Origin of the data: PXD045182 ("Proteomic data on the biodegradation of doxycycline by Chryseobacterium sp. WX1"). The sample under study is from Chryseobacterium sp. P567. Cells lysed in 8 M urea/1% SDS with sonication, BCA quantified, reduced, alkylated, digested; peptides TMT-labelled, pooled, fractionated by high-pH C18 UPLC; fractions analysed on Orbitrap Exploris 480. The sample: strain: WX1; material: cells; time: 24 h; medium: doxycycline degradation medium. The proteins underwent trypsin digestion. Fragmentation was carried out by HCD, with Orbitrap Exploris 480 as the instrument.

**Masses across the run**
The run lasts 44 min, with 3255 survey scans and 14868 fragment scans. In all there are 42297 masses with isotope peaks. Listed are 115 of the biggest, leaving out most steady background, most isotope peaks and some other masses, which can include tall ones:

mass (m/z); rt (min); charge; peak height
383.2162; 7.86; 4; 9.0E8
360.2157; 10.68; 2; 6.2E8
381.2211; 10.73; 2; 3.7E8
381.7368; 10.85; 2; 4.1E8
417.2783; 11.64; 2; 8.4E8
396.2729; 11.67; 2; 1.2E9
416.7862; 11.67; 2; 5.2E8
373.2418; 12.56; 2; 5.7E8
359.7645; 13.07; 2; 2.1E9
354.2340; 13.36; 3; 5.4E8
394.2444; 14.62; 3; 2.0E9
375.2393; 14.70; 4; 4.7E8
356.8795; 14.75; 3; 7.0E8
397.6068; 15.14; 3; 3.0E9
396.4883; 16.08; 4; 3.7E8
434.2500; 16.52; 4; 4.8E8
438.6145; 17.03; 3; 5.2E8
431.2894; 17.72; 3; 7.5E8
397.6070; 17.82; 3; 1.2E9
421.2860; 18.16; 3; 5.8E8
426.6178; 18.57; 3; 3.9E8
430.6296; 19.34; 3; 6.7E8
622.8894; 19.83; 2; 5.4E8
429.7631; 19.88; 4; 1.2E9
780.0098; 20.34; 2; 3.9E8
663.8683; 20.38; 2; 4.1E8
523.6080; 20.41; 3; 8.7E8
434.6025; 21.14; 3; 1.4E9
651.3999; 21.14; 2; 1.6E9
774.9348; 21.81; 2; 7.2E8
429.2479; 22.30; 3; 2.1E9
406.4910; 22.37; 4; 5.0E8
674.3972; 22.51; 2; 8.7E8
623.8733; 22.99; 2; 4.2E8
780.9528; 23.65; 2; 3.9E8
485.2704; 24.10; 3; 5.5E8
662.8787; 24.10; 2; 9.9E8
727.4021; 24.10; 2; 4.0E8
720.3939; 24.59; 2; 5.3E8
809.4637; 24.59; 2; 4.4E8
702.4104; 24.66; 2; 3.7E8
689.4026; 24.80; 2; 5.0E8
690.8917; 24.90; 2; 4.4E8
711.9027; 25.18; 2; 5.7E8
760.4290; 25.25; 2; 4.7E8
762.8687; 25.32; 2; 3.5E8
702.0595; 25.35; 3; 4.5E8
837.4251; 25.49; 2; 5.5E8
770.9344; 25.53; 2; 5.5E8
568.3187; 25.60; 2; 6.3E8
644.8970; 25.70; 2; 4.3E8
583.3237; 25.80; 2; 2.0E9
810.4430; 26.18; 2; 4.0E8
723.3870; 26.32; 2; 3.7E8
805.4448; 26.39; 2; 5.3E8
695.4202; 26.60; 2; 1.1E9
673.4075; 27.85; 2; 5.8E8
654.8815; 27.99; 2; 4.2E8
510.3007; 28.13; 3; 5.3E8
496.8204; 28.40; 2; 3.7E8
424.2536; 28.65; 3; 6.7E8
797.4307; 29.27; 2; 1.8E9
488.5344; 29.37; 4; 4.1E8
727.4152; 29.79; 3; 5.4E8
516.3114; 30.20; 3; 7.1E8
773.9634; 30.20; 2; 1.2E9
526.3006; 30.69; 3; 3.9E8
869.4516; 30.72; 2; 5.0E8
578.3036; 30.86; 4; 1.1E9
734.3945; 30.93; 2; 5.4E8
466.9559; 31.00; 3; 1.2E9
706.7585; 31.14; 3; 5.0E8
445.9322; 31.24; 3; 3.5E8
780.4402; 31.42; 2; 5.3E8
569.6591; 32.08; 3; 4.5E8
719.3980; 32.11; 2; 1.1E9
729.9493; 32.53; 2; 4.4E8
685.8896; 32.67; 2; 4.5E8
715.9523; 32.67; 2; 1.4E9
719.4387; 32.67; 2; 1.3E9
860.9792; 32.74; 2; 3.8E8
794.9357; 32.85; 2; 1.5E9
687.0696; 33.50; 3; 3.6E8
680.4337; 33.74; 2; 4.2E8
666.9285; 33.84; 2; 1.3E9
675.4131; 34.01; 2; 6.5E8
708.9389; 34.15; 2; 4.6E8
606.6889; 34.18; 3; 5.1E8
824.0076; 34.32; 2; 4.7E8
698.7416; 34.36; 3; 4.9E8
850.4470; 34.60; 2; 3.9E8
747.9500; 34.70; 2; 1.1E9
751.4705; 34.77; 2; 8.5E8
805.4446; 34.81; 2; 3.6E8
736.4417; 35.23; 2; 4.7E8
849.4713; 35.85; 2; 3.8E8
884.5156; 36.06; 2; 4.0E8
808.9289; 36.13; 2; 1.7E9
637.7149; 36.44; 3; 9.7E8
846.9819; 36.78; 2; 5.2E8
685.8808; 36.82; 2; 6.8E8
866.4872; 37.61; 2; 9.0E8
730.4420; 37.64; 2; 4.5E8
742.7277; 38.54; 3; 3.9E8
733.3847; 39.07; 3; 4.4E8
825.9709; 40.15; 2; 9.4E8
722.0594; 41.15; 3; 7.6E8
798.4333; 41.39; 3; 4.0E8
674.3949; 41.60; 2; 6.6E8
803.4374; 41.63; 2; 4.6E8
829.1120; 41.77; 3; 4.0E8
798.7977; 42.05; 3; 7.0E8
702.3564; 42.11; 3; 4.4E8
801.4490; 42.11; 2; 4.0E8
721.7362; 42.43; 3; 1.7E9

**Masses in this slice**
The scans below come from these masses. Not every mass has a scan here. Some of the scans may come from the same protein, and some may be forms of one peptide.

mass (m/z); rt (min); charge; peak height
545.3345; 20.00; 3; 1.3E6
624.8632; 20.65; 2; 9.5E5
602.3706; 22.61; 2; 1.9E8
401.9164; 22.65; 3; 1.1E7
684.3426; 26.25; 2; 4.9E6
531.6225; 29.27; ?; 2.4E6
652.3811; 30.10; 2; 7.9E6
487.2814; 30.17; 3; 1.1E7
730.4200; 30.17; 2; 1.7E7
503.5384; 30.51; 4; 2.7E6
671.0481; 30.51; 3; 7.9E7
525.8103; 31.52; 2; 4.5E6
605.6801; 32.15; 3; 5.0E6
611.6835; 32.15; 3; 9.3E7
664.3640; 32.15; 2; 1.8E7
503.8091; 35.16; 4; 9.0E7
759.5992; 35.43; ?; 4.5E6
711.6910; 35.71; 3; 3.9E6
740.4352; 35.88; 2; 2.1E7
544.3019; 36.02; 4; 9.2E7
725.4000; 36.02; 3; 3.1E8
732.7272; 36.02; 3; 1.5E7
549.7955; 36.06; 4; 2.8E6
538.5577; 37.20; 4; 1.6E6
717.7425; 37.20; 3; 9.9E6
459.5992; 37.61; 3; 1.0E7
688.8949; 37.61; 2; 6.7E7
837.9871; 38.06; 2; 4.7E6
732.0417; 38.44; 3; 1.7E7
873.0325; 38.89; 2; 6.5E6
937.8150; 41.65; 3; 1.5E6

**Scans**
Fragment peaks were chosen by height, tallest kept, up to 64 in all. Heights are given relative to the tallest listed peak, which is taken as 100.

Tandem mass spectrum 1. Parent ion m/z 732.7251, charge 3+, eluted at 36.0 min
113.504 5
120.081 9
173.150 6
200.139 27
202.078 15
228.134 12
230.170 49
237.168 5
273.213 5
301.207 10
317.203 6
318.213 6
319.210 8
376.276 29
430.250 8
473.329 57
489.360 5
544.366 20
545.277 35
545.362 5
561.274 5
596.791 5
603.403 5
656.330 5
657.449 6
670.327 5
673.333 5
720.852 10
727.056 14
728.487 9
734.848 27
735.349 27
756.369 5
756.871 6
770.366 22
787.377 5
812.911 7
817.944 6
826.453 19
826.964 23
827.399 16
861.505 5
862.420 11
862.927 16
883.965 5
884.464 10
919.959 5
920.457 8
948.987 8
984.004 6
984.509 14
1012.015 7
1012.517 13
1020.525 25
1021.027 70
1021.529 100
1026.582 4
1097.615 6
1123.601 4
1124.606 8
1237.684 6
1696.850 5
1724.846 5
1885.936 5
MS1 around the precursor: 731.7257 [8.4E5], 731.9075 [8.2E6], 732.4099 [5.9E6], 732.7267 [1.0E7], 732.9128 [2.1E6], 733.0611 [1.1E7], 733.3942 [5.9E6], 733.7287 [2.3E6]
Peptide: [TMT6plex]-AEDQNQALAFEAIAPK[TMT6plex], carrying a sodium ion in place of a proton (+21.982 Da) at an undetermined site 90%
Peaks accounted for: 376.276 is y1 | 473.329 is y2 | 237.168 is y2^2 | 544.366 is y3 | 657.449 is y4 | 728.487 is y5 | 1026.582 is y7 | 1097.615 is y8 | 826.453 is y13^2 | 883.965 is y14^2 | 301.207 is b1 | 430.250 is b2 | 545.277 is b3 | 673.333 is b4 | 787.377 is b5 | 861.505 is y6-18 | 817.944 is y13-17^2 | 273.213 is a1 | 727.056 is p-17^3 | 120.081 is imm F | 230.170 is tag ion | 884.464 is y14^2 iso1

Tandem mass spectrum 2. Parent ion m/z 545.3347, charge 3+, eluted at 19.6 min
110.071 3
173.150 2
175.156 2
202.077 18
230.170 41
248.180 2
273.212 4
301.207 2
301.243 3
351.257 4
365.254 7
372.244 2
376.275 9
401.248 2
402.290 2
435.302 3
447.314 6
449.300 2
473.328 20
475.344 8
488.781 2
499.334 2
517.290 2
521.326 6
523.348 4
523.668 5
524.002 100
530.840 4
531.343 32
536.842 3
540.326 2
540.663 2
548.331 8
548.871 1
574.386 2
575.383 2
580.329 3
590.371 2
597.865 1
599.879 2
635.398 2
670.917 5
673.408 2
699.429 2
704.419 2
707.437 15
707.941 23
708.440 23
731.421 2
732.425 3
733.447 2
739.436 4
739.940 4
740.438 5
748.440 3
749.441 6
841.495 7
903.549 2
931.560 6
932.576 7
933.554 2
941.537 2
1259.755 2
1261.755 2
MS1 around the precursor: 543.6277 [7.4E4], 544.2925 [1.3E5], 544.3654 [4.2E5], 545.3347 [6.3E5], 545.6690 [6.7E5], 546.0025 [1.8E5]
Peptide: not identified

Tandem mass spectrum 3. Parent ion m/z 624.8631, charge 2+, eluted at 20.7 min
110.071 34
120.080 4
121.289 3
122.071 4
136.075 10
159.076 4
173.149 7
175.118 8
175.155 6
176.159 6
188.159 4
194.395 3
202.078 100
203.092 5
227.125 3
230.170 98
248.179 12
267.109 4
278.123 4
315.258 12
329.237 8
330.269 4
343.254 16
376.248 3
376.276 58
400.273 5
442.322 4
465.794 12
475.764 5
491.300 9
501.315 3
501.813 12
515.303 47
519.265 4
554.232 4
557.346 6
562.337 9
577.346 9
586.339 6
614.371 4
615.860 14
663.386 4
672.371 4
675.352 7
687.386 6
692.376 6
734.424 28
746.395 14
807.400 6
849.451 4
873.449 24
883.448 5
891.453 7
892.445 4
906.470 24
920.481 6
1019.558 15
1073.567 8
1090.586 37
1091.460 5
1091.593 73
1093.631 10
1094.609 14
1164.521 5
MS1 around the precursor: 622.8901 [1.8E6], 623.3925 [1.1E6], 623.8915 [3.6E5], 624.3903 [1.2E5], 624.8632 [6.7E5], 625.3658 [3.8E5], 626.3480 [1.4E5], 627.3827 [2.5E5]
Peptide: [TMT6plex]-LGDATADK[TMT6plex] 99%
Peaks accounted for: 376.276 is y1 | 491.300 is y2 | 562.337 is y3 | 663.386 is y4 | 734.424 is y5 | 849.451 is y6 | 906.470 is y7 | 343.254 is b1 | 400.273 is b2 | 515.303 is b3 | 586.339 is b4 | 687.386 is b5 | 873.449 is b7 | 315.258 is a1 | 615.860 is p-18^2 | 230.170 is tag ion

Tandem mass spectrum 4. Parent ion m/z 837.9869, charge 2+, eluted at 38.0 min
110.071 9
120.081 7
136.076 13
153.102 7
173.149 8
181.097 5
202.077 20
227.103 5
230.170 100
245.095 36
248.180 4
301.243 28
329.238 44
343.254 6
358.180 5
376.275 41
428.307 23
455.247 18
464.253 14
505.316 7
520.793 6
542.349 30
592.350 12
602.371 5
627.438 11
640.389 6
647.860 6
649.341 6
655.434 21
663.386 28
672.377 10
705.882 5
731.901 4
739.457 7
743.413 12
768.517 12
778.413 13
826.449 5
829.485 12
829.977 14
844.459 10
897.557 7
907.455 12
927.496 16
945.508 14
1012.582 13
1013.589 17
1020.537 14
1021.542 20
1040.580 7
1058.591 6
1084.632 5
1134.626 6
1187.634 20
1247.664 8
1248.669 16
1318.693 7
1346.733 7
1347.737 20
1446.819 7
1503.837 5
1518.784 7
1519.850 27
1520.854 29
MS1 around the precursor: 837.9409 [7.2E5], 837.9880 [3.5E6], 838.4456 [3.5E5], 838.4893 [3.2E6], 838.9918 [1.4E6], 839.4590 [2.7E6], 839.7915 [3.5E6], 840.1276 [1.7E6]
Peptide: [TMT6plex]-VVNILEDASEK[TMT6plex] 99%
Peaks accounted for: 376.275 is y1 | 505.316 is y2 | 592.350 is y3 | 663.386 is y4 | 778.413 is y5 | 907.455 is y6 | 1020.537 is y7 | 1247.664 is y9 | 1346.733 is y10 | 329.238 is b1 | 428.307 is b2 | 542.349 is b3 | 655.434 is b4 | 768.517 is b5 | 897.557 is b6 | 1012.582 is b7 | 301.243 is a1 | 627.438 is a4 | 230.170 is tag ion

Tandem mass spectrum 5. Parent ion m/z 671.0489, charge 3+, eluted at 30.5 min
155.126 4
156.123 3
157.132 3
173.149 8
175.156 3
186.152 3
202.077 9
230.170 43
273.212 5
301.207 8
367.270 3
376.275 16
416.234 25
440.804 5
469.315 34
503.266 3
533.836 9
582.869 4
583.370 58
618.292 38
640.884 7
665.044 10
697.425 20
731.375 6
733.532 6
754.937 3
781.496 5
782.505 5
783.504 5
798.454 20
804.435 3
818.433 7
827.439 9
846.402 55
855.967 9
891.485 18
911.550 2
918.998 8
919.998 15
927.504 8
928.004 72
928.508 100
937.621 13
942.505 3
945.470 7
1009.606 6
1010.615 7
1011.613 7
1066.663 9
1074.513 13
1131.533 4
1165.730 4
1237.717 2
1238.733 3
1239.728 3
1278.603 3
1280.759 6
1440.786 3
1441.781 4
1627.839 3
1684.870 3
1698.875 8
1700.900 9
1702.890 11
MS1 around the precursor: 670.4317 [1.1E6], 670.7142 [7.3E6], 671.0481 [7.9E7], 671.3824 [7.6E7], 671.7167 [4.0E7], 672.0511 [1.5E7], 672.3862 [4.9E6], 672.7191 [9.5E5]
Peptide: [TMT6plex]-ADSDIDVEGFK[TMT6plex]K[TMT6plex] 99%
Peaks accounted for: 376.275 is y1 | 733.532 is y2 | 367.270 is y2^2 | 440.804 is y3^2 | 937.621 is y4 | 469.315 is y4^2 | 1066.663 is y5 | 533.836 is y5^2 | 1165.730 is y6 | 583.370 is y6^2 | 1280.759 is y7 | 640.884 is y7^2 | 697.425 is y8^2 | 754.937 is y9^2 | 798.454 is y10^2 | 855.967 is y11^2 | 301.207 is b1 | 416.234 is b2 | 503.266 is b3 | 618.292 is b4 | 731.375 is b5 | 846.402 is b6 | 945.470 is b7 | 1074.513 is b8 | 1131.533 is b9 | 1278.603 is b10 | 818.433 is b11^2 | 273.212 is a1 | 665.044 is p-18^3 | 230.170 is tag ion

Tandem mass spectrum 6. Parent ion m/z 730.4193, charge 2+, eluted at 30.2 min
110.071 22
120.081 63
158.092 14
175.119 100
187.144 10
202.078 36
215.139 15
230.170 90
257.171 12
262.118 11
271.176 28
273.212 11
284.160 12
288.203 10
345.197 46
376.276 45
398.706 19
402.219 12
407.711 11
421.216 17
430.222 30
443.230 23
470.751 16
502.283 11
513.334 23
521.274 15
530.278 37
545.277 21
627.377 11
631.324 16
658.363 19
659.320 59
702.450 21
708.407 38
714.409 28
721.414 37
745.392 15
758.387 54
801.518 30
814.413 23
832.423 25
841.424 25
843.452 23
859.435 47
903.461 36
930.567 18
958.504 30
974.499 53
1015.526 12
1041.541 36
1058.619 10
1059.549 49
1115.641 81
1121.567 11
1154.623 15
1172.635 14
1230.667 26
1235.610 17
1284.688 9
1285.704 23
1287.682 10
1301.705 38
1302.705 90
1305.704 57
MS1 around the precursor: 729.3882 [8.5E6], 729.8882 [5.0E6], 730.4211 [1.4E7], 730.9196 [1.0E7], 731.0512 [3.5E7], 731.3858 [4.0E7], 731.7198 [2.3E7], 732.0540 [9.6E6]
Peptide: [TMT6plex]-DGQEVTVTILR 99%
Peaks accounted for: 175.119 is y1 | 288.203 is y2 | 702.450 is y6 | 801.518 is y7 | 930.567 is y8 | 1058.619 is y9 | 1115.641 is y10 | 345.197 is b1 | 402.219 is b2 | 530.278 is b3 | 659.320 is b4 | 758.387 is b5 | 859.435 is b6 | 958.504 is b7 | 1059.549 is b8 | 1172.635 is b9 | 158.092 is y1-17 | 271.176 is y2-17 | 841.424 is b6-18 | 1041.541 is b8-18 | 1154.623 is b9-18 | 502.283 is a3 | 631.324 is a4 | 721.414 is p-18^2 | 187.144 is TI-28 internal | 215.139 is TI internal | 230.170 is tag ion

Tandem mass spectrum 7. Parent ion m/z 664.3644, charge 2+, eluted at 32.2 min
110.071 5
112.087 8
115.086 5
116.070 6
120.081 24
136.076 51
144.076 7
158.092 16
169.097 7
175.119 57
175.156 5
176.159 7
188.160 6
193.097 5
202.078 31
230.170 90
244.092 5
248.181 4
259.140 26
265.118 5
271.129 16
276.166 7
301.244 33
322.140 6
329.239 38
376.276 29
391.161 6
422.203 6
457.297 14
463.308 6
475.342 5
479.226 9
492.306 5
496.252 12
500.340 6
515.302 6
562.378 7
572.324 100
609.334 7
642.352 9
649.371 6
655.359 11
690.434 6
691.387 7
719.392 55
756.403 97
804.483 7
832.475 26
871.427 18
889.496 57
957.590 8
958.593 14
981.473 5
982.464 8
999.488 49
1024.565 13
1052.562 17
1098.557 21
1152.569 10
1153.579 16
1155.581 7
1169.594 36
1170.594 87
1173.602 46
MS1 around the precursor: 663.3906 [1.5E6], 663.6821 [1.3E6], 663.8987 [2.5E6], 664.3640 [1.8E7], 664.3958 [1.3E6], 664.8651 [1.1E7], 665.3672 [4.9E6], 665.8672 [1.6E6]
Peptide: [TMT6plex]-VQDFIGYTR 99%
Peaks accounted for: 175.119 is y1 | 276.166 is y2 | 496.252 is y4 | 609.334 is y5 | 756.403 is y6 | 871.427 is y7 | 999.488 is y8 | 329.239 is b1 | 457.297 is b2 | 572.324 is b3 | 719.392 is b4 | 832.475 is b5 | 889.496 is b6 | 1052.562 is b7 | 158.092 is y1-17 | 259.140 is y2-17 | 422.203 is y3-17 | 479.226 is y4-17 | 981.473 is y8-18 | 982.464 is y8-17 | 301.244 is a1 | 804.483 is a5 | 1024.565 is a7 | 655.359 is p-18^2 | 244.092 is QD internal | 265.118 is YT internal | 322.140 is GYT internal | 391.161 is QDF internal | 112.087 is imm R-17 | 120.081 is imm F | 136.076 is imm Y | 230.170 is tag ion

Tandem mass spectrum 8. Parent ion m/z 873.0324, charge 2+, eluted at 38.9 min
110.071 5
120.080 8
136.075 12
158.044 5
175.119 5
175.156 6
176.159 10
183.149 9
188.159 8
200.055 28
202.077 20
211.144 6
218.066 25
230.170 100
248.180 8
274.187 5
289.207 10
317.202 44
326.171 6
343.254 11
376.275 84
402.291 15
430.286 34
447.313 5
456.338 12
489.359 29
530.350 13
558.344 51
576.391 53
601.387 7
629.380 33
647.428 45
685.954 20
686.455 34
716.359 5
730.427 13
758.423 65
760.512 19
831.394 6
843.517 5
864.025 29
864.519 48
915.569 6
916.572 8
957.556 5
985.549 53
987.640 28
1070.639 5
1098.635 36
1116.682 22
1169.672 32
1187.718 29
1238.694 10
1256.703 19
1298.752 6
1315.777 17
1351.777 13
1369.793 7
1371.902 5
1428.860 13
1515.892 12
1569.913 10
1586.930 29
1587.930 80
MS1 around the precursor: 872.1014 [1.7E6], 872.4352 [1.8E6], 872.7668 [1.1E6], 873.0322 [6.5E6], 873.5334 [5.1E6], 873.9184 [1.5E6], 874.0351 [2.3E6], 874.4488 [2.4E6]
Peptide: [TMT6plex]-SLQAELNLASIK[TMT6plex] 99%
Peaks accounted for: 376.275 is y1 | 489.359 is y2 | 576.391 is y3 | 647.428 is y4 | 760.512 is y5 | 987.640 is y7 | 1116.682 is y8 | 1187.718 is y9 | 1315.777 is y10 | 1428.860 is y11 | 317.202 is b1 | 430.286 is b2 | 558.344 is b3 | 629.380 is b4 | 758.423 is b5 | 985.549 is b7 | 1098.635 is b8 | 1169.672 is b9 | 1256.703 is b10 | 1369.793 is b11 | 1298.752 is y10-17 | 1238.694 is b10-18 | 1351.777 is b11-18 | 289.207 is a1 | 402.291 is a2 | 530.350 is a3 | 601.387 is a4 | 730.427 is a5 | 957.556 is a7 | 1070.639 is a8 | 864.025 is p-18^2 | 864.519 is p-17^2 | 230.170 is tag ion

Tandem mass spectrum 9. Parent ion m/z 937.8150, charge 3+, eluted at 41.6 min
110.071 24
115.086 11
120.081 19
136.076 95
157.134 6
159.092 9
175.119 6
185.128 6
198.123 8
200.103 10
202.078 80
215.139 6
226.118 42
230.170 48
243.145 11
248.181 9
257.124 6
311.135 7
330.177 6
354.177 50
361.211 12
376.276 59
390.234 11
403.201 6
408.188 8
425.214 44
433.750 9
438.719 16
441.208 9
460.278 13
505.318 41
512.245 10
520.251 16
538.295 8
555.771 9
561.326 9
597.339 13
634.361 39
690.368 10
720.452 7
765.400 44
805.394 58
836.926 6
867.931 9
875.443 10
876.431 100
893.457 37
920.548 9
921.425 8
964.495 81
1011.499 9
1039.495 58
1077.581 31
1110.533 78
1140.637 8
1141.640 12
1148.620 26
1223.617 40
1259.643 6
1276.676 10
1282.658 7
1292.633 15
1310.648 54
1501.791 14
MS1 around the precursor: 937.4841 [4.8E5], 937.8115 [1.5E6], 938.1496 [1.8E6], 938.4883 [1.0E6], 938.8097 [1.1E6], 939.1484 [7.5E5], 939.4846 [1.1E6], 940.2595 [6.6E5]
Peptide: [TMT6plex]-MVTEDAYALSPQQAIAQMEEK[TMT6plex] 99%
Peaks accounted for: 376.276 is y1 | 505.318 is y2 | 634.361 is y3 | 765.400 is y4 | 893.457 is y5 | 964.495 is y6 | 1077.581 is y7 | 1148.620 is y8 | 1276.676 is y9 | 1501.791 is y11 | 361.211 is b1 | 460.278 is b2 | 561.326 is b3 | 690.368 is b4 | 805.394 is b5 | 876.431 is b6 | 1039.495 is b7 | 1110.533 is b8 | 1223.617 is b9 | 1310.648 is b10 | 875.443 is y5-18 | 438.719 is y5-17^2 | 1259.643 is y9-17 | 1292.633 is b10-18 | 1011.499 is a7 | 1282.658 is a10 | 157.134 is AL-28 internal | 185.128 is AL internal | 198.123 is PQ-28 internal | 200.103 is QA internal | 226.118 is PQ internal | 257.124 is QQ internal | 354.177 is PQQ internal | 425.214 is PQQA internal | 441.208 is SPQQ internal | 538.295 is PQQAI internal | 136.076 is imm Y | 230.170 is tag ion

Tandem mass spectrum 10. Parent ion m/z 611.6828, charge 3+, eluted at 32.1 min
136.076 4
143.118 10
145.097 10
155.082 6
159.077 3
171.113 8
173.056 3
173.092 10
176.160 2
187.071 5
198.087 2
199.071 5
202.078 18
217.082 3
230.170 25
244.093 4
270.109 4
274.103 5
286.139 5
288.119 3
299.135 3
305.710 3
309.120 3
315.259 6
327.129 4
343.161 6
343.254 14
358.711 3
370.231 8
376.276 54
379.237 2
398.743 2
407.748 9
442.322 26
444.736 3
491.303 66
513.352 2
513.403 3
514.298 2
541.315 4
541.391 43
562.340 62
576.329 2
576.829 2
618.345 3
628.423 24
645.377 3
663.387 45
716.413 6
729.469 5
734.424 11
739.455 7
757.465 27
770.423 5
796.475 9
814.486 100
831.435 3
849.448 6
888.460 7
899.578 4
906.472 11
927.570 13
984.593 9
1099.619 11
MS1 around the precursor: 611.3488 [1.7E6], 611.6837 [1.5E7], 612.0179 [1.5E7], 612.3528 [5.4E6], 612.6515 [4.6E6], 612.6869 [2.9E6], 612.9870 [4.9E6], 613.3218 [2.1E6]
Relative to scan 3, this peptide measures about 584.31 Da heavier. Recurring here: that scan's b1, y1, y2, y3, y4, y5, y6 and y7. Shifted by that mass: that scan's b2 to 984.593 (b8 here), b3 to 1099.619 (b9 here).
Peptide: [TMT6plex]-IVVSQ[Deamidated]GLGDATADK[TMT6plex] 99%
Peaks accounted for: 376.276 is y1 | 491.303 is y2 | 562.340 is y3 | 663.387 is y4 | 734.424 is y5 | 849.448 is y6 | 906.472 is y7 | 343.254 is b1 | 442.322 is b2 | 541.391 is b3 | 628.423 is b4 | 757.465 is b5 | 814.486 is b6 | 927.570 is b7 | 984.593 is b8 | 1099.619 is b9 | 645.377 is y4-18 | 716.413 is y5-18 | 358.711 is y5-18^2 | 831.435 is y6-18 | 888.460 is y7-18 | 444.736 is y7-18^2 | 739.455 is b5-18 | 796.475 is b6-18 | 315.259 is a1 | 729.469 is a5 | 899.578 is a7 | 143.118 is GL-28 internal | 145.097 is AT-28 internal | 155.082 is AT-18 internal | 159.077 is Q[Deamidated]G-28 internal | 171.113 is GL internal | 173.056 is GD internal | 173.092 is AT internal | 187.071 is Q[Deamidated]G internal | 199.071 is SQ[Deamidated]-18 internal | 217.082 is SQ[Deamidated] internal | 244.093 is GDA internal | 270.109 is DAT-18 internal | 274.103 is SQ[Deamidated]G internal | 286.139 is LGD internal | 288.119 is DAT internal | 343.161 is GLGD internal | 230.170 is tag ion

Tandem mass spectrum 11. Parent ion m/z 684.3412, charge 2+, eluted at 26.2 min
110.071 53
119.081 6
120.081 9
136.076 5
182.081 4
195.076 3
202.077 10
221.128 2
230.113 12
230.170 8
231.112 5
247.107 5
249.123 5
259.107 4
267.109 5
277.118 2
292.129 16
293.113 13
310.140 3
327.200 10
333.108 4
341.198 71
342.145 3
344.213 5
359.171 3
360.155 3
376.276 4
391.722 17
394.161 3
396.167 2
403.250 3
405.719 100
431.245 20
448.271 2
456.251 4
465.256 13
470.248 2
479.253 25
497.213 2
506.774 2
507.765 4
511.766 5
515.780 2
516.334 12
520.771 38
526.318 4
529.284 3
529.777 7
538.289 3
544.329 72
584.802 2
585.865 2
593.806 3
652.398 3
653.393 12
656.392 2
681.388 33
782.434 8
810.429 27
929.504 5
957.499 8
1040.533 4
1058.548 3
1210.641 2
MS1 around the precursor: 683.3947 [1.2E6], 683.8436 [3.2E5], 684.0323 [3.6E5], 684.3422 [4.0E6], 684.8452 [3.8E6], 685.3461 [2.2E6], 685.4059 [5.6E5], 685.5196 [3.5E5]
Peptide: [TMT6plex]-NSLHEFTQY 99%
Peaks accounted for: 182.081 is y1 | 310.140 is y2 | 344.213 is b1 | 431.245 is b2 | 544.329 is b3 | 681.388 is b4 | 341.198 is b4^2 | 810.429 is b5 | 405.719 is b5^2 | 957.499 is b6 | 479.253 is b6^2 | 1058.548 is b7 | 529.777 is b7^2 | 593.806 is b8^2 | 292.129 is y2-18 | 293.113 is y2-17 | 394.161 is y3-17 | 526.318 is b3-18 | 470.248 is b6-18^2 | 1040.533 is b7-18 | 520.771 is b7-18^2 | 584.802 is b8-18^2 | 403.250 is a2 | 516.334 is a3 | 653.393 is a4 | 782.434 is a5 | 929.504 is a6 | 221.128 is FT-28 internal | 230.113 is TQ internal | 231.112 is FT-18 internal | 249.123 is FT internal | 259.107 is EF-18 internal | 267.109 is HE internal | 277.118 is EF internal | 110.071 is imm H | 120.081 is imm F | 136.076 is imm Y | 230.170 is tag ion

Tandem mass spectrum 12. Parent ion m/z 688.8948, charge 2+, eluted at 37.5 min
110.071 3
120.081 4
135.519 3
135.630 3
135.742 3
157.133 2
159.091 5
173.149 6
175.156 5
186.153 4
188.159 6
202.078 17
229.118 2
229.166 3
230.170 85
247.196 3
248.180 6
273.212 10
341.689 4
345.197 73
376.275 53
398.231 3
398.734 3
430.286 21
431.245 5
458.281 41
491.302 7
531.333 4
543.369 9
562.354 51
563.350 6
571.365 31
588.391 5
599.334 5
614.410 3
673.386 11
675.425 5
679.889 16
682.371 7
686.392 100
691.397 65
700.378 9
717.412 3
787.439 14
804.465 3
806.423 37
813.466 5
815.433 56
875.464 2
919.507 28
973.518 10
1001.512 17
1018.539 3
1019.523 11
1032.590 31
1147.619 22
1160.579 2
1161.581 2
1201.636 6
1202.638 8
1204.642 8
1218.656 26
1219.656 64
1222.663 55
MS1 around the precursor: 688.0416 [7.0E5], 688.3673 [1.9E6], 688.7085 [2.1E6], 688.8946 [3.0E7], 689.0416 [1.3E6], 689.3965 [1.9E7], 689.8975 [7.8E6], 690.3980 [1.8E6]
Peptide: [TMT6plex]-DLLDEWK[TMT6plex] 99%
Peaks accounted for: 376.275 is y1 | 562.354 is y2 | 691.397 is y3 | 806.423 is y4 | 919.507 is y5 | 1032.590 is y6 | 345.197 is b1 | 458.281 is b2 | 571.365 is b3 | 686.392 is b4 | 815.433 is b5 | 1001.512 is b6 | 673.386 is y3-18 | 430.286 is a2 | 543.369 is a3 | 787.439 is a5 | 973.518 is a6 | 679.889 is p-18^2 | 229.118 is LD internal | 159.091 is imm W | 230.170 is tag ion

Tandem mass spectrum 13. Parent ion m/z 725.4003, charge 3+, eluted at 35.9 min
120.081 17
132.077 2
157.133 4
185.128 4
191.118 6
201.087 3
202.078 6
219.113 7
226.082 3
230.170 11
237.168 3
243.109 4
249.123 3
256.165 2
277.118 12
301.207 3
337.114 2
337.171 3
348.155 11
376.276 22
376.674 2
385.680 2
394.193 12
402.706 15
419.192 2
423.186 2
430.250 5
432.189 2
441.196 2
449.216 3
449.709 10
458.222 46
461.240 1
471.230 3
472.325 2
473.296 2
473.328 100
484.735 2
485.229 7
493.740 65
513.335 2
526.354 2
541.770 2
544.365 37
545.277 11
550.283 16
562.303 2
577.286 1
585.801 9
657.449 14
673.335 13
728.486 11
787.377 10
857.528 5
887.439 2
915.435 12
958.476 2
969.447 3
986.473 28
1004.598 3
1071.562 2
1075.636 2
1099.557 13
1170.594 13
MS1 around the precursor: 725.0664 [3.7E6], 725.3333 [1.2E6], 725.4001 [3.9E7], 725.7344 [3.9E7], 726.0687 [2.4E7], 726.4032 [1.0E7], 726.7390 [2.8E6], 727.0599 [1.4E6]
Compared with scan 1, this peptide measures about 21.97 Da lighter. Shared peaks include scan 1's b4, b5, y1, y2, y2^2, y3, y4 and y5. Moved by the same mass: that scan's y7 to 1004.598, y8 to 1075.636.
Peptide: [TMT6plex]-AEDQNQALAFEAIAPK[TMT6plex] 99%
Peaks accounted for: 376.276 is y1 | 473.328 is y2 | 237.168 is y2^2 | 544.365 is y3 | 657.449 is y4 | 728.486 is y5 | 857.528 is y6 | 1004.598 is y7 | 1075.636 is y8 | 301.207 is b1 | 430.250 is b2 | 545.277 is b3 | 673.335 is b4 | 787.377 is b5 | 915.435 is b6 | 986.473 is b7 | 1099.557 is b8 | 1170.594 is b9 | 526.354 is y3-18 | 969.447 is b7-17 | 887.439 is a6 | 958.476 is a7 | 1071.562 is a8 | 157.133 is AL-28 internal | 185.128 is AL internal | 191.118 is AF-28 internal | 201.087 is EA internal | 219.113 is AF internal | 243.109 is QN internal | 249.123 is FE-28 internal | 256.165 is ALA internal | 277.118 is FE internal | 348.155 is AFE internal | 419.192 is AFEA internal | 461.240 is LAFE internal | 120.081 is imm F | 230.170 is tag ion

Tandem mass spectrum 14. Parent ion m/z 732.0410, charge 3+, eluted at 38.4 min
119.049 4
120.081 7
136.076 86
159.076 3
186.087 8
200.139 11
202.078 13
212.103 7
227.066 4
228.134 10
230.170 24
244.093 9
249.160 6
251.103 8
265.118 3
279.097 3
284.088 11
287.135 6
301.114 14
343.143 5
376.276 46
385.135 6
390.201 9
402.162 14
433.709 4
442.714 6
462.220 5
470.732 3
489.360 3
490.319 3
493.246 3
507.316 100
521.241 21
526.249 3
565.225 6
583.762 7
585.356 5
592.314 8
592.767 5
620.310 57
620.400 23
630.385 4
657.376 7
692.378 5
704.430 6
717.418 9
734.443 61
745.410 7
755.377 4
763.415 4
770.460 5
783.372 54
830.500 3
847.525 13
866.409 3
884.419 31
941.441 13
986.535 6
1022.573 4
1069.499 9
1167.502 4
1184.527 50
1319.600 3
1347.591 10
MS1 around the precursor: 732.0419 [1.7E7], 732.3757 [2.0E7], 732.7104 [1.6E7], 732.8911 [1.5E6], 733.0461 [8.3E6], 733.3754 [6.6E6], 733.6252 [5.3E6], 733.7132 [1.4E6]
Peptide: [TMT6plex]-C[Carbamidomethyl]MVYTGQDYINIMK[TMT6plex] 99%
Peaks accounted for: 376.276 is y1 | 507.316 is y2 | 620.400 is y3 | 734.443 is y4 | 847.525 is y5 | 390.201 is b1 | 521.241 is b2 | 620.310 is b3 | 783.372 is b4 | 884.419 is b5 | 941.441 is b6 | 1069.499 is b7 | 1184.527 is b8 | 1347.591 is b9 | 717.418 is y4-17 | 830.500 is y5-17 | 866.409 is b5-18 | 1167.502 is b8-17 | 493.246 is a2 | 592.314 is a3 | 755.377 is a4 | 1319.600 is a9 | 159.076 is TG internal | 186.087 is GQ internal | 200.139 is IN-28 internal | 228.134 is IN internal | 244.093 is QD internal | 251.103 is DY-28 internal | 265.118 is YT internal | 279.097 is DY internal | 287.135 is TGQ internal | 301.114 is GQD internal | 402.162 is TGQD internal | 136.076 is imm Y | 230.170 is tag ion

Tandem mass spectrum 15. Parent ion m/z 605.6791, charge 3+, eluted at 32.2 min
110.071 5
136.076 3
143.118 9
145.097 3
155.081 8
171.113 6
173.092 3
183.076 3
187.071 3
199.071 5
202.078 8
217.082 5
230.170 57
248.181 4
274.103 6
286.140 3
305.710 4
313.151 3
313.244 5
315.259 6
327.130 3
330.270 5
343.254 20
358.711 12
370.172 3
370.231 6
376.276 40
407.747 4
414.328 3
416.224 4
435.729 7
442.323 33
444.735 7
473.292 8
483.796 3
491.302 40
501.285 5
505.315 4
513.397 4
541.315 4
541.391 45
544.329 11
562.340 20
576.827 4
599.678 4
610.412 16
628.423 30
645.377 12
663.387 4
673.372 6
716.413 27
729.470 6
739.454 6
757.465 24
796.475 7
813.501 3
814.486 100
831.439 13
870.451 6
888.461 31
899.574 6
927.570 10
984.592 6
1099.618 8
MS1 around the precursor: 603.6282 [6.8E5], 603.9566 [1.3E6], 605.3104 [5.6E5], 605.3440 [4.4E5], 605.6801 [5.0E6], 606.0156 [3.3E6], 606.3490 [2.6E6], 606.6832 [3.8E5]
Compared with scan 10, this peptide measures about 18.01 Da lighter. The peaks in common include scan 10's b1, b2, b3, b4, y1, y2, y3 and y4. Shifted by that mass: scan 10's b5 to 739.454, b6 to 796.475.
Peptide: [TMT6plex]-IVVSQ[Ammonia-loss]GLGDATADK[TMT6plex] 75%
Peaks accounted for: 376.276 is y1 | 491.302 is y2 | 562.340 is y3 | 663.387 is y4 | 343.254 is b1 | 442.323 is b2 | 541.391 is b3 | 628.423 is b4 | 739.454 is b5 | 796.475 is b6 | 473.292 is y2-18 | 544.329 is y3-18 | 645.377 is y4-18 | 716.413 is y5-18 | 358.711 is y5-18^2 | 831.439 is y6-18 | 416.224 is y6-18^2 | 888.461 is y7-18 | 444.735 is y7-18^2 | 610.412 is b4-18 | 315.259 is a1 | 414.328 is a2 | 513.397 is a3 | 599.678 is p-18^3 | 143.118 is GL-28 internal | 145.097 is AT-28 internal | 155.081 is AT-18 internal | 171.113 is GL internal | 173.092 is AT internal | 187.071 is DA internal | 199.071 is SQ[Ammonia-loss] internal | 286.140 is LGD internal | 230.170 is tag ion

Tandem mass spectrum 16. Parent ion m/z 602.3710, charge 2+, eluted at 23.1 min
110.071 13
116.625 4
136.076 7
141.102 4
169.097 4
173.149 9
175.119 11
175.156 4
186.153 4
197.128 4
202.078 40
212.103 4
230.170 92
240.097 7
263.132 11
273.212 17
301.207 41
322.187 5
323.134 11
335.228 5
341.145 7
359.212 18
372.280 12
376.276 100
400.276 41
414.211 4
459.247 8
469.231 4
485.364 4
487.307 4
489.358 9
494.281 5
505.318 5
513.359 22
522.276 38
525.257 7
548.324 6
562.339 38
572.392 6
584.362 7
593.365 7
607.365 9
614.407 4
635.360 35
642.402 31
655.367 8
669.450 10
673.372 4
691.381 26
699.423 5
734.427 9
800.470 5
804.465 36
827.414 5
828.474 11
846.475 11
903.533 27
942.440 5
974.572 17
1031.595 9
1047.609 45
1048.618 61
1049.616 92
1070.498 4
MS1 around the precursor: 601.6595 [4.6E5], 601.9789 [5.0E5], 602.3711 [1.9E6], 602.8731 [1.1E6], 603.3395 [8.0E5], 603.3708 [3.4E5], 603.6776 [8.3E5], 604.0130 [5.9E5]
Peptide: [TMT6plex]-AVLEGEK[TMT6plex] 98%
Peaks accounted for: 376.276 is y1 | 505.318 is y2 | 562.339 is y3 | 691.381 is y4 | 804.465 is y5 | 903.533 is y6 | 301.207 is b1 | 400.276 is b2 | 513.359 is b3 | 642.402 is b4 | 699.423 is b5 | 487.307 is y2-18 | 673.372 is y4-18 | 273.212 is a1 | 372.280 is a2 | 485.364 is a3 | 614.407 is a4 | 593.365 is p-18^2 | 230.170 is tag ion

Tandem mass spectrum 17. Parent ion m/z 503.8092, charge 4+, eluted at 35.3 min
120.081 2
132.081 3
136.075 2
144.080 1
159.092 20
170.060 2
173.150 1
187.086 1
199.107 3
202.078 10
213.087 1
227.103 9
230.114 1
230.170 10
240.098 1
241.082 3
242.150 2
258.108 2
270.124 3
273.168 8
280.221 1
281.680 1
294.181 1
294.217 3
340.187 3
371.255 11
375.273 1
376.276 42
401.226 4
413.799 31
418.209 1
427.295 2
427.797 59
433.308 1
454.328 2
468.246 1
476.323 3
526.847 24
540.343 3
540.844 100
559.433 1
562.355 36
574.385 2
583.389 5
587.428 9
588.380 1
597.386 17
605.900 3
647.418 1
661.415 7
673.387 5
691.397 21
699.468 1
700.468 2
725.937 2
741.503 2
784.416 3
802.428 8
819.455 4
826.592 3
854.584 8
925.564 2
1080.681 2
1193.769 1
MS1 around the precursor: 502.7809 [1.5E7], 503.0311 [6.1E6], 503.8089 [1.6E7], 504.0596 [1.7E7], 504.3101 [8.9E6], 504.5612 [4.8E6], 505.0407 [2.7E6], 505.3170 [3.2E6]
Peptide: [TMT6plex]-K[TMT6plex]PGIPELQEWK[TMT6plex] 99%
Peaks accounted for: 376.276 is y1 | 562.355 is y2 | 281.680 is y2^2 | 691.397 is y3 | 819.455 is y4 | 587.428 is b1 | 294.217 is b1^2 | 741.503 is b3 | 371.255 is b3^2 | 854.584 is b4 | 427.797 is b4^2 | 476.323 is b5^2 | 1080.681 is b6 | 540.844 is b6^2 | 1193.769 is b7 | 597.386 is b7^2 | 661.415 is b8^2 | 725.937 is b9^2 | 273.168 is y2-17^2 | 673.387 is y3-18 | 802.428 is y4-17 | 401.226 is y4-18^2 | 588.380 is b7-18^2 | 559.433 is a1 | 826.592 is a4 | 199.107 is PE-28 internal | 227.103 is PE internal | 230.114 is QE-28 internal | 240.098 is QE-18 internal | 242.150 is LQ internal | 258.108 is QE internal | 340.187 is IPE internal | 468.246 is PELQ internal | 159.092 is imm W | 230.170 is tag ion

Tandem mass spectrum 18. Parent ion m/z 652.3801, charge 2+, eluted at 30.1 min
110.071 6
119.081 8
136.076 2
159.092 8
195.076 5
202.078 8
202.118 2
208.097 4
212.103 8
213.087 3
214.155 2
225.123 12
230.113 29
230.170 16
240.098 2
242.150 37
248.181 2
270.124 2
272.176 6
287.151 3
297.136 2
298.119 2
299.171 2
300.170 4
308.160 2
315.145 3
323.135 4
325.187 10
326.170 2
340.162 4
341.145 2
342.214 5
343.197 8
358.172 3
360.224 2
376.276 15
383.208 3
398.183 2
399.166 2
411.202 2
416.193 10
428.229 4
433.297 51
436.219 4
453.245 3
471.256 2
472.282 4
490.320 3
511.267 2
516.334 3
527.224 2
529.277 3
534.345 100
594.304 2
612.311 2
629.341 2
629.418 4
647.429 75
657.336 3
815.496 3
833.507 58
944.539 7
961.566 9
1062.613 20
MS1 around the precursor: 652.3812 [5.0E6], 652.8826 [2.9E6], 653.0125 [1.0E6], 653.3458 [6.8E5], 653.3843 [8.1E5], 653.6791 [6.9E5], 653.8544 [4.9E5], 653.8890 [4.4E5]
Peptide: LQTQWLTGK[TMT6plex] 99%
Peaks accounted for: 376.276 is y1 | 433.297 is y2 | 534.345 is y3 | 647.429 is y4 | 833.507 is y5 | 961.566 is y6 | 1062.613 is y7 | 242.150 is b2 | 343.197 is b3 | 471.256 is b4 | 657.336 is b5 | 516.334 is y3-18 | 629.418 is y4-18 | 815.496 is y5-18 | 944.539 is y6-17 | 472.282 is y6-18^2 | 225.123 is b2-17 | 325.187 is b3-18 | 326.170 is b3-17 | 453.245 is b4-18 | 214.155 is a2 | 629.341 is a5 | 202.118 is QT-28 internal | 212.103 is QT-18 internal | 230.113 is QT internal | 272.176 is WL-28 internal | 287.151 is QW-28 internal | 300.170 is WL internal | 315.145 is QW internal | 340.162 is QTQ-18 internal | 358.172 is QTQ internal | 398.183 is TQW-18 internal | 416.193 is TQW internal | 428.229 is QWL internal | 529.277 is TQWL internal | 159.092 is imm W | 230.170 is tag ion

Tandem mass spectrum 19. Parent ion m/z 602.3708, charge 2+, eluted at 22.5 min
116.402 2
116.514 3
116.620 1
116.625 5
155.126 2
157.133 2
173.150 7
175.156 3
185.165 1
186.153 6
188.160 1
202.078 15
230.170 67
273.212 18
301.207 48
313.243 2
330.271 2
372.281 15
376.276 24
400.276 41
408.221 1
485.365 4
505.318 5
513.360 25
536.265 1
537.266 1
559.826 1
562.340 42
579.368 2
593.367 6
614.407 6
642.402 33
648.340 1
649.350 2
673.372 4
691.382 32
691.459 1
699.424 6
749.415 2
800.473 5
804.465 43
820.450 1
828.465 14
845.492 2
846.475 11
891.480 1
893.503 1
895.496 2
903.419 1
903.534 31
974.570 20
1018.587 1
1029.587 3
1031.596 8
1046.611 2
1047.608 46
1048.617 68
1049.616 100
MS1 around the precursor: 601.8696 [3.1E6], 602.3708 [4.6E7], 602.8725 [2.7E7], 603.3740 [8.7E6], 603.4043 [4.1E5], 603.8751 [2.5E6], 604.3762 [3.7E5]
The same precursor as scan 16. Recurring here: scan 16's b4, b5, y1, y2, y3, y4, y5 and y6.
Peptide: [TMT6plex]-AVLEGEK[TMT6plex] 98%
Peaks accounted for: 376.276 is y1 | 505.318 is y2 | 562.340 is y3 | 691.382 is y4 | 804.465 is y5 | 903.534 is y6 | 301.207 is b1 | 400.276 is b2 | 513.360 is b3 | 642.402 is b4 | 699.424 is b5 | 828.465 is b6 | 673.372 is y4-18 | 273.212 is a1 | 372.281 is a2 | 485.365 is a3 | 614.407 is a4 | 800.473 is a6 | 593.367 is p-18^2 | 230.170 is tag ion

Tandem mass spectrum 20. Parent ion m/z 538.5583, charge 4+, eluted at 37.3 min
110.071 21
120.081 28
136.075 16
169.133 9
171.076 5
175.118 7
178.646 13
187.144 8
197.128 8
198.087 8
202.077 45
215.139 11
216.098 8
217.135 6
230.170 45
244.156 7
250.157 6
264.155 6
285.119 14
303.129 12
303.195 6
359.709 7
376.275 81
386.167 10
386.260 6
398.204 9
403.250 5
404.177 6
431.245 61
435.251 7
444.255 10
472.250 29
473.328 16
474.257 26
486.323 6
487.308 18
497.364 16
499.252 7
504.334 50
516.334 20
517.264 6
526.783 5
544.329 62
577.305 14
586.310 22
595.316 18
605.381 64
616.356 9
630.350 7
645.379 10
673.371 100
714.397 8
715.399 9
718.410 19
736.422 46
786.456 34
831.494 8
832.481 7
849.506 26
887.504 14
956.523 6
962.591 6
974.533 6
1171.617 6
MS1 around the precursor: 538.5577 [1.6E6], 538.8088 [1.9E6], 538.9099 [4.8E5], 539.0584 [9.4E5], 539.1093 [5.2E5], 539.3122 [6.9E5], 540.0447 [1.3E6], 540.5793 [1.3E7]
Peptide: [TMT6plex]-SNLELTSNTLLMTQK[TMT6plex] 99%
Peaks accounted for: 376.275 is y1 | 504.334 is y2 | 605.381 is y3 | 303.195 is y3^2 | 736.422 is y4 | 849.506 is y5 | 962.591 is y6 | 431.245 is b2 | 544.329 is b3 | 673.371 is b4 | 786.456 is b5 | 887.504 is b6 | 974.533 is b7 | 486.323 is y2-18 | 487.308 is y2-17 | 244.156 is y2-17^2 | 718.410 is y4-18 | 359.709 is y4-18^2 | 831.494 is y5-18 | 832.481 is y5-17 | 956.523 is b7-18 | 1171.617 is b9-18 | 403.250 is a2 | 516.334 is a3 | 645.379 is a4 | 187.144 is LT-28 internal | 197.128 is LT-18 internal | 198.087 is NT-18 internal | 215.139 is LT internal | 216.098 is NT internal | 285.119 is TSN-18 internal | 303.129 is TSN internal | 404.177 is TSNT internal | 230.170 is tag ion

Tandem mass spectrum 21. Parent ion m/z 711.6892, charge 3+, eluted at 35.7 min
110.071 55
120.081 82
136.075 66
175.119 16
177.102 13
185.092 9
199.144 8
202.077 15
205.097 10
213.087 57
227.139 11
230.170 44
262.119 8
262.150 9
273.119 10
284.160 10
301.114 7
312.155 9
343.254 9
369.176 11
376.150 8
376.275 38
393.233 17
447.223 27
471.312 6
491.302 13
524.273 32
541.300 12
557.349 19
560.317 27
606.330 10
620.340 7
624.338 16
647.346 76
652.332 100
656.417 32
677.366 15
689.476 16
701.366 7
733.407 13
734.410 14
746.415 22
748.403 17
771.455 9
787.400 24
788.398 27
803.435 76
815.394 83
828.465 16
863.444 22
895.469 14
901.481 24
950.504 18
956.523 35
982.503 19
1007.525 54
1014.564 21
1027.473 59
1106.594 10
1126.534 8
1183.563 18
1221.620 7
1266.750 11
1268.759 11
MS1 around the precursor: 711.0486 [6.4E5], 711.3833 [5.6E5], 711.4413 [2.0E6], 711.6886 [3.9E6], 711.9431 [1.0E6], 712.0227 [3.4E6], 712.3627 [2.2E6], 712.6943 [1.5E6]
Peptide: [TMT6plex]-YMQYPDVGFGVSGQISR 99%
Peaks accounted for: 175.119 is y1 | 262.150 is y2 | 560.317 is y5 | 647.346 is y6 | 746.415 is y7 | 803.435 is y8 | 950.504 is y9 | 1007.525 is y10 | 1106.594 is y11 | 1221.620 is y12 | 393.233 is b1 | 524.273 is b2 | 652.332 is b3 | 815.394 is b4 | 1027.473 is b6 | 1126.534 is b7 | 1183.563 is b8 | 624.338 is a3 | 787.400 is a4 | 177.102 is GF-28 internal | 185.092 is PD-28 internal | 205.097 is GF internal | 213.087 is PD internal | 262.119 is GFG internal | 273.119 is SGQ internal | 312.155 is PDV internal | 369.176 is PDVG internal | 376.150 is YPD internal | 120.081 is imm F | 136.075 is imm Y | 230.170 is tag ion

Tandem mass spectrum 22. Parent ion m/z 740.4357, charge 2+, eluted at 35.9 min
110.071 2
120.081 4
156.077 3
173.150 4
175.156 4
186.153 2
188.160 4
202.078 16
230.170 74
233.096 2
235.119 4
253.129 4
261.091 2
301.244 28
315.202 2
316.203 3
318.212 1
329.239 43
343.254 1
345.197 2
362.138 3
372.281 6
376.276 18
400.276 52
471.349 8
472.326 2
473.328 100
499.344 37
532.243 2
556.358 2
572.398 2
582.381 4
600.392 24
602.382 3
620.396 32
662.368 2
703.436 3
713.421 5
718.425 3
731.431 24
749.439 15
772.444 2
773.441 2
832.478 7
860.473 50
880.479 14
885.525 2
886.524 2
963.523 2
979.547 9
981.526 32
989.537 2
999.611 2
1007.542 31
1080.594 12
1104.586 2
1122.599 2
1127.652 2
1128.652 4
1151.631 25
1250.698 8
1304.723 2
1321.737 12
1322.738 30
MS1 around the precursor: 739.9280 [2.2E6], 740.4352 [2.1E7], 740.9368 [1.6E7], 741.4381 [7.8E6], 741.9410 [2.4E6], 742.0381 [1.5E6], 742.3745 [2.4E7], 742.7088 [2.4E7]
Peptide: [TMT6plex]-VAVTMEFPK[TMT6plex] 99%
Peaks accounted for: 376.276 is y1 | 473.328 is y2 | 620.396 is y3 | 749.439 is y4 | 880.479 is y5 | 981.526 is y6 | 1080.594 is y7 | 1151.631 is y8 | 329.239 is b1 | 400.276 is b2 | 499.344 is b3 | 600.392 is b4 | 731.431 is b5 | 860.473 is b6 | 1007.542 is b7 | 1104.586 is b8 | 602.382 is y3-18 | 963.523 is y6-18 | 582.381 is b4-18 | 713.421 is b5-18 | 989.537 is b7-18 | 301.244 is a1 | 372.281 is a2 | 471.349 is a3 | 572.398 is a4 | 703.436 is a5 | 832.478 is a6 | 979.547 is a7 | 233.096 is TM internal | 261.091 is ME internal | 362.138 is TME internal | 120.081 is imm F | 230.170 is tag ion

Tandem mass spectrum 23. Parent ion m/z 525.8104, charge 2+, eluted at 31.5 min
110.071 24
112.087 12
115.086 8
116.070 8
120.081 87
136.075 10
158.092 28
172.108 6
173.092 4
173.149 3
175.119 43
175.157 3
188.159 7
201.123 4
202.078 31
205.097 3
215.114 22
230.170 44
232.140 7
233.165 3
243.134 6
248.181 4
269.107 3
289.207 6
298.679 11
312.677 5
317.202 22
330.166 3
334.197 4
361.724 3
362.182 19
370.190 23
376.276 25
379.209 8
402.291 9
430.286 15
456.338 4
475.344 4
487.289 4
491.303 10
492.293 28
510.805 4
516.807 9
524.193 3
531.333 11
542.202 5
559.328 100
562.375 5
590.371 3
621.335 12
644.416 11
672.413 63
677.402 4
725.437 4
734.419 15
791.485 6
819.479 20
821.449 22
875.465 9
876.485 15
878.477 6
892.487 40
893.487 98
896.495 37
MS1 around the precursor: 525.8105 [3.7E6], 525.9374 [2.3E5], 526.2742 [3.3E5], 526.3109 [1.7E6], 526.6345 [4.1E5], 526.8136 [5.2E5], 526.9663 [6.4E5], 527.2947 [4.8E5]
Peptide: [TMT6plex]-SIEIFGR 95%
Peaks accounted for: 175.119 is y1 | 232.140 is y2 | 379.209 is y3 | 492.293 is y4 | 621.335 is y5 | 734.419 is y6 | 317.202 is b1 | 430.286 is b2 | 559.328 is b3 | 672.413 is b4 | 819.479 is b5 | 158.092 is y1-17 | 215.114 is y2-17 | 362.182 is y3-17 | 289.207 is a1 | 402.291 is a2 | 531.333 is a3 | 644.416 is a4 | 791.485 is a5 | 516.807 is p-18^2 | 205.097 is FG internal | 243.134 is IE internal | 112.087 is imm R-17 | 120.081 is imm F | 230.170 is tag ion

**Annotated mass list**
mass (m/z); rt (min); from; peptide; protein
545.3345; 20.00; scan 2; unlabelled; -
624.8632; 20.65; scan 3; [TMT6plex]-LGDATADK[TMT6plex]; rplE
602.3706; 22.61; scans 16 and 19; [TMT6plex]-AVLEGEK[TMT6plex]; Hemin-degrading factor (A0A411DLP5)
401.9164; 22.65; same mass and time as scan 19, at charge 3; [TMT6plex]-AVLEGEK[TMT6plex]; Hemin-degrading factor (A0A411DLP5)
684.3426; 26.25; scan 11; [TMT6plex]-NSLHEFTQY; DUF255 domain-containing protein (A0A411DPU8)
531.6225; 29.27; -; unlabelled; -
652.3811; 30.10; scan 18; LQTQWLTGK[TMT6plex]; a variant or close relative of Peptidase M61 (A0A411DQB2)
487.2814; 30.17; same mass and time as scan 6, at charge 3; [TMT6plex]-DGQEVTVTILR; Peptidase M61 (A0A411DQB2)
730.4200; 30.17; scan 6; [TMT6plex]-DGQEVTVTILR; Peptidase M61 (A0A411DQB2)
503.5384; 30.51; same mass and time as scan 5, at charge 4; [TMT6plex]-ADSDIDVEGFK[TMT6plex]K[TMT6plex]; Hemin-degrading factor (A0A411DLP5)
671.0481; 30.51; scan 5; [TMT6plex]-ADSDIDVEGFK[TMT6plex]K[TMT6plex]; Hemin-degrading factor (A0A411DLP5)
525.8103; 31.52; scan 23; [TMT6plex]-SIEIFGR; DUF255 domain-containing protein (A0A411DPU8)
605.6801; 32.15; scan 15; [TMT6plex]-IVVSQ[Ammonia-loss]GLGDATADK[TMT6plex] (uncertain); rplE, if the peptide is right
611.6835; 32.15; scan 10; [TMT6plex]-IVVSQ[Deamidated]GLGDATADK[TMT6plex]; rplE
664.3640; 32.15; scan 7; [TMT6plex]-VQDFIGYTR; Peptidase M61 (A0A411DQB2)
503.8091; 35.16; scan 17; [TMT6plex]-K[TMT6plex]PGIPELQEWK[TMT6plex]; Hemin-degrading factor (A0A411DLP5)
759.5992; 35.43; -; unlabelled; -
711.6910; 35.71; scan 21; [TMT6plex]-YMQYPDVGFGVSGQISR; Efflux transporter outer membrane subunit (A0A411DKA8)
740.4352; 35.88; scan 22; [TMT6plex]-VAVTMEFPK[TMT6plex]; Peptidase M61 (A0A411DQB2)
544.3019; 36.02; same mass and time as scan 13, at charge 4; [TMT6plex]-AEDQNQALAFEAIAPK[TMT6plex]; Hemin-degrading factor (A0A411DLP5)
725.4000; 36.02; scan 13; [TMT6plex]-AEDQNQALAFEAIAPK[TMT6plex]; Hemin-degrading factor (A0A411DLP5)
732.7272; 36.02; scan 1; [TMT6plex]-AEDQNQALAFEAIAPK[TMT6plex] with a sodium ion in place of a proton (+21.982 Da) (unlocalised); Hemin-degrading factor (A0A411DLP5)
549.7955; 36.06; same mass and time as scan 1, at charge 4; [TMT6plex]-AEDQNQALAFEAIAPK[TMT6plex] + a sodium ion in place of a proton (+21.982 Da) (site open); Hemin-degrading factor (A0A411DLP5)
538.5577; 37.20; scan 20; [TMT6plex]-SNLELTSNTLLMTQK[TMT6plex]; Efflux transporter outer membrane subunit (A0A411DKA8)
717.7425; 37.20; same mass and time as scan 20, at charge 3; [TMT6plex]-SNLELTSNTLLMTQK[TMT6plex]; Efflux transporter outer membrane subunit (A0A411DKA8)
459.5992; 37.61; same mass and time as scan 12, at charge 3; [TMT6plex]-DLLDEWK[TMT6plex]; Acyl-ACP desaturase (A0A1Z3W039)
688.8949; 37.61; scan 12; [TMT6plex]-DLLDEWK[TMT6plex]; Acyl-ACP desaturase (A0A1Z3W039)
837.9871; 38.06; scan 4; [TMT6plex]-VVNILEDASEK[TMT6plex]; Hemin-degrading factor (A0A411DLP5)
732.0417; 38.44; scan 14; [TMT6plex]-C[Carbamidomethyl]MVYTGQDYINIMK[TMT6plex]; Acyl-ACP desaturase (A0A1Z3W039)
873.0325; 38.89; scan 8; [TMT6plex]-SLQAELNLASIK[TMT6plex]; Efflux transporter outer membrane subunit (A0A411DKA8)
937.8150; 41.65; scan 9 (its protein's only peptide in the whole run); [TMT6plex]-MVTEDAYALSPQQAIAQMEEK[TMT6plex]; Uncharacterized protein (A0A411DKH6) (rests on one peptide)

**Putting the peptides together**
- Scans 1, 4, 5, 13, 16, 17 and 19: 5 peptides of Hemin-degrading factor (EU348_08910, A0A411DLP5, Chryseobacterium indologenes). These scans cover residues 116-122, 158-173, 178-189, 231-241 and 324-334 of its 342 residues.
- Scans 3 and 10: 2 peptides of Large ribosomal subunit protein uL5 (rplE, A0A411DNG2, Chryseobacterium indologenes). These scans cover residues 37-50 of its 183 residues. Scan 15 may belong here too.
- Scans 6, 7, 18 and 22: 4 peptides of Peptidase M61 (EU348_15740, A0A411DQB2, Chryseobacterium indologenes) or of its close relatives.
- Scans 8, 20 and 21: 3 peptides of Efflux transporter outer membrane subunit (EU348_06055, A0A411DKA8, Chryseobacterium indologenes). These scans cover residues 95-111, 198-212 and 440-451 of its 470 residues.
- Scans 11 and 23: 2 peptides of DUF255 domain-containing protein (EU348_14850, A0A411DPU8, Chryseobacterium indologenes). These scans cover residues 84-90 and 104-112 of its 177 residues.
- Scans 12 and 14: 2 peptides of Acyl-ACP desaturase (EG352_01820, A0A1Z3W039, Chryseobacterium indologenes). These scans cover residues 259-279 of its 325 residues.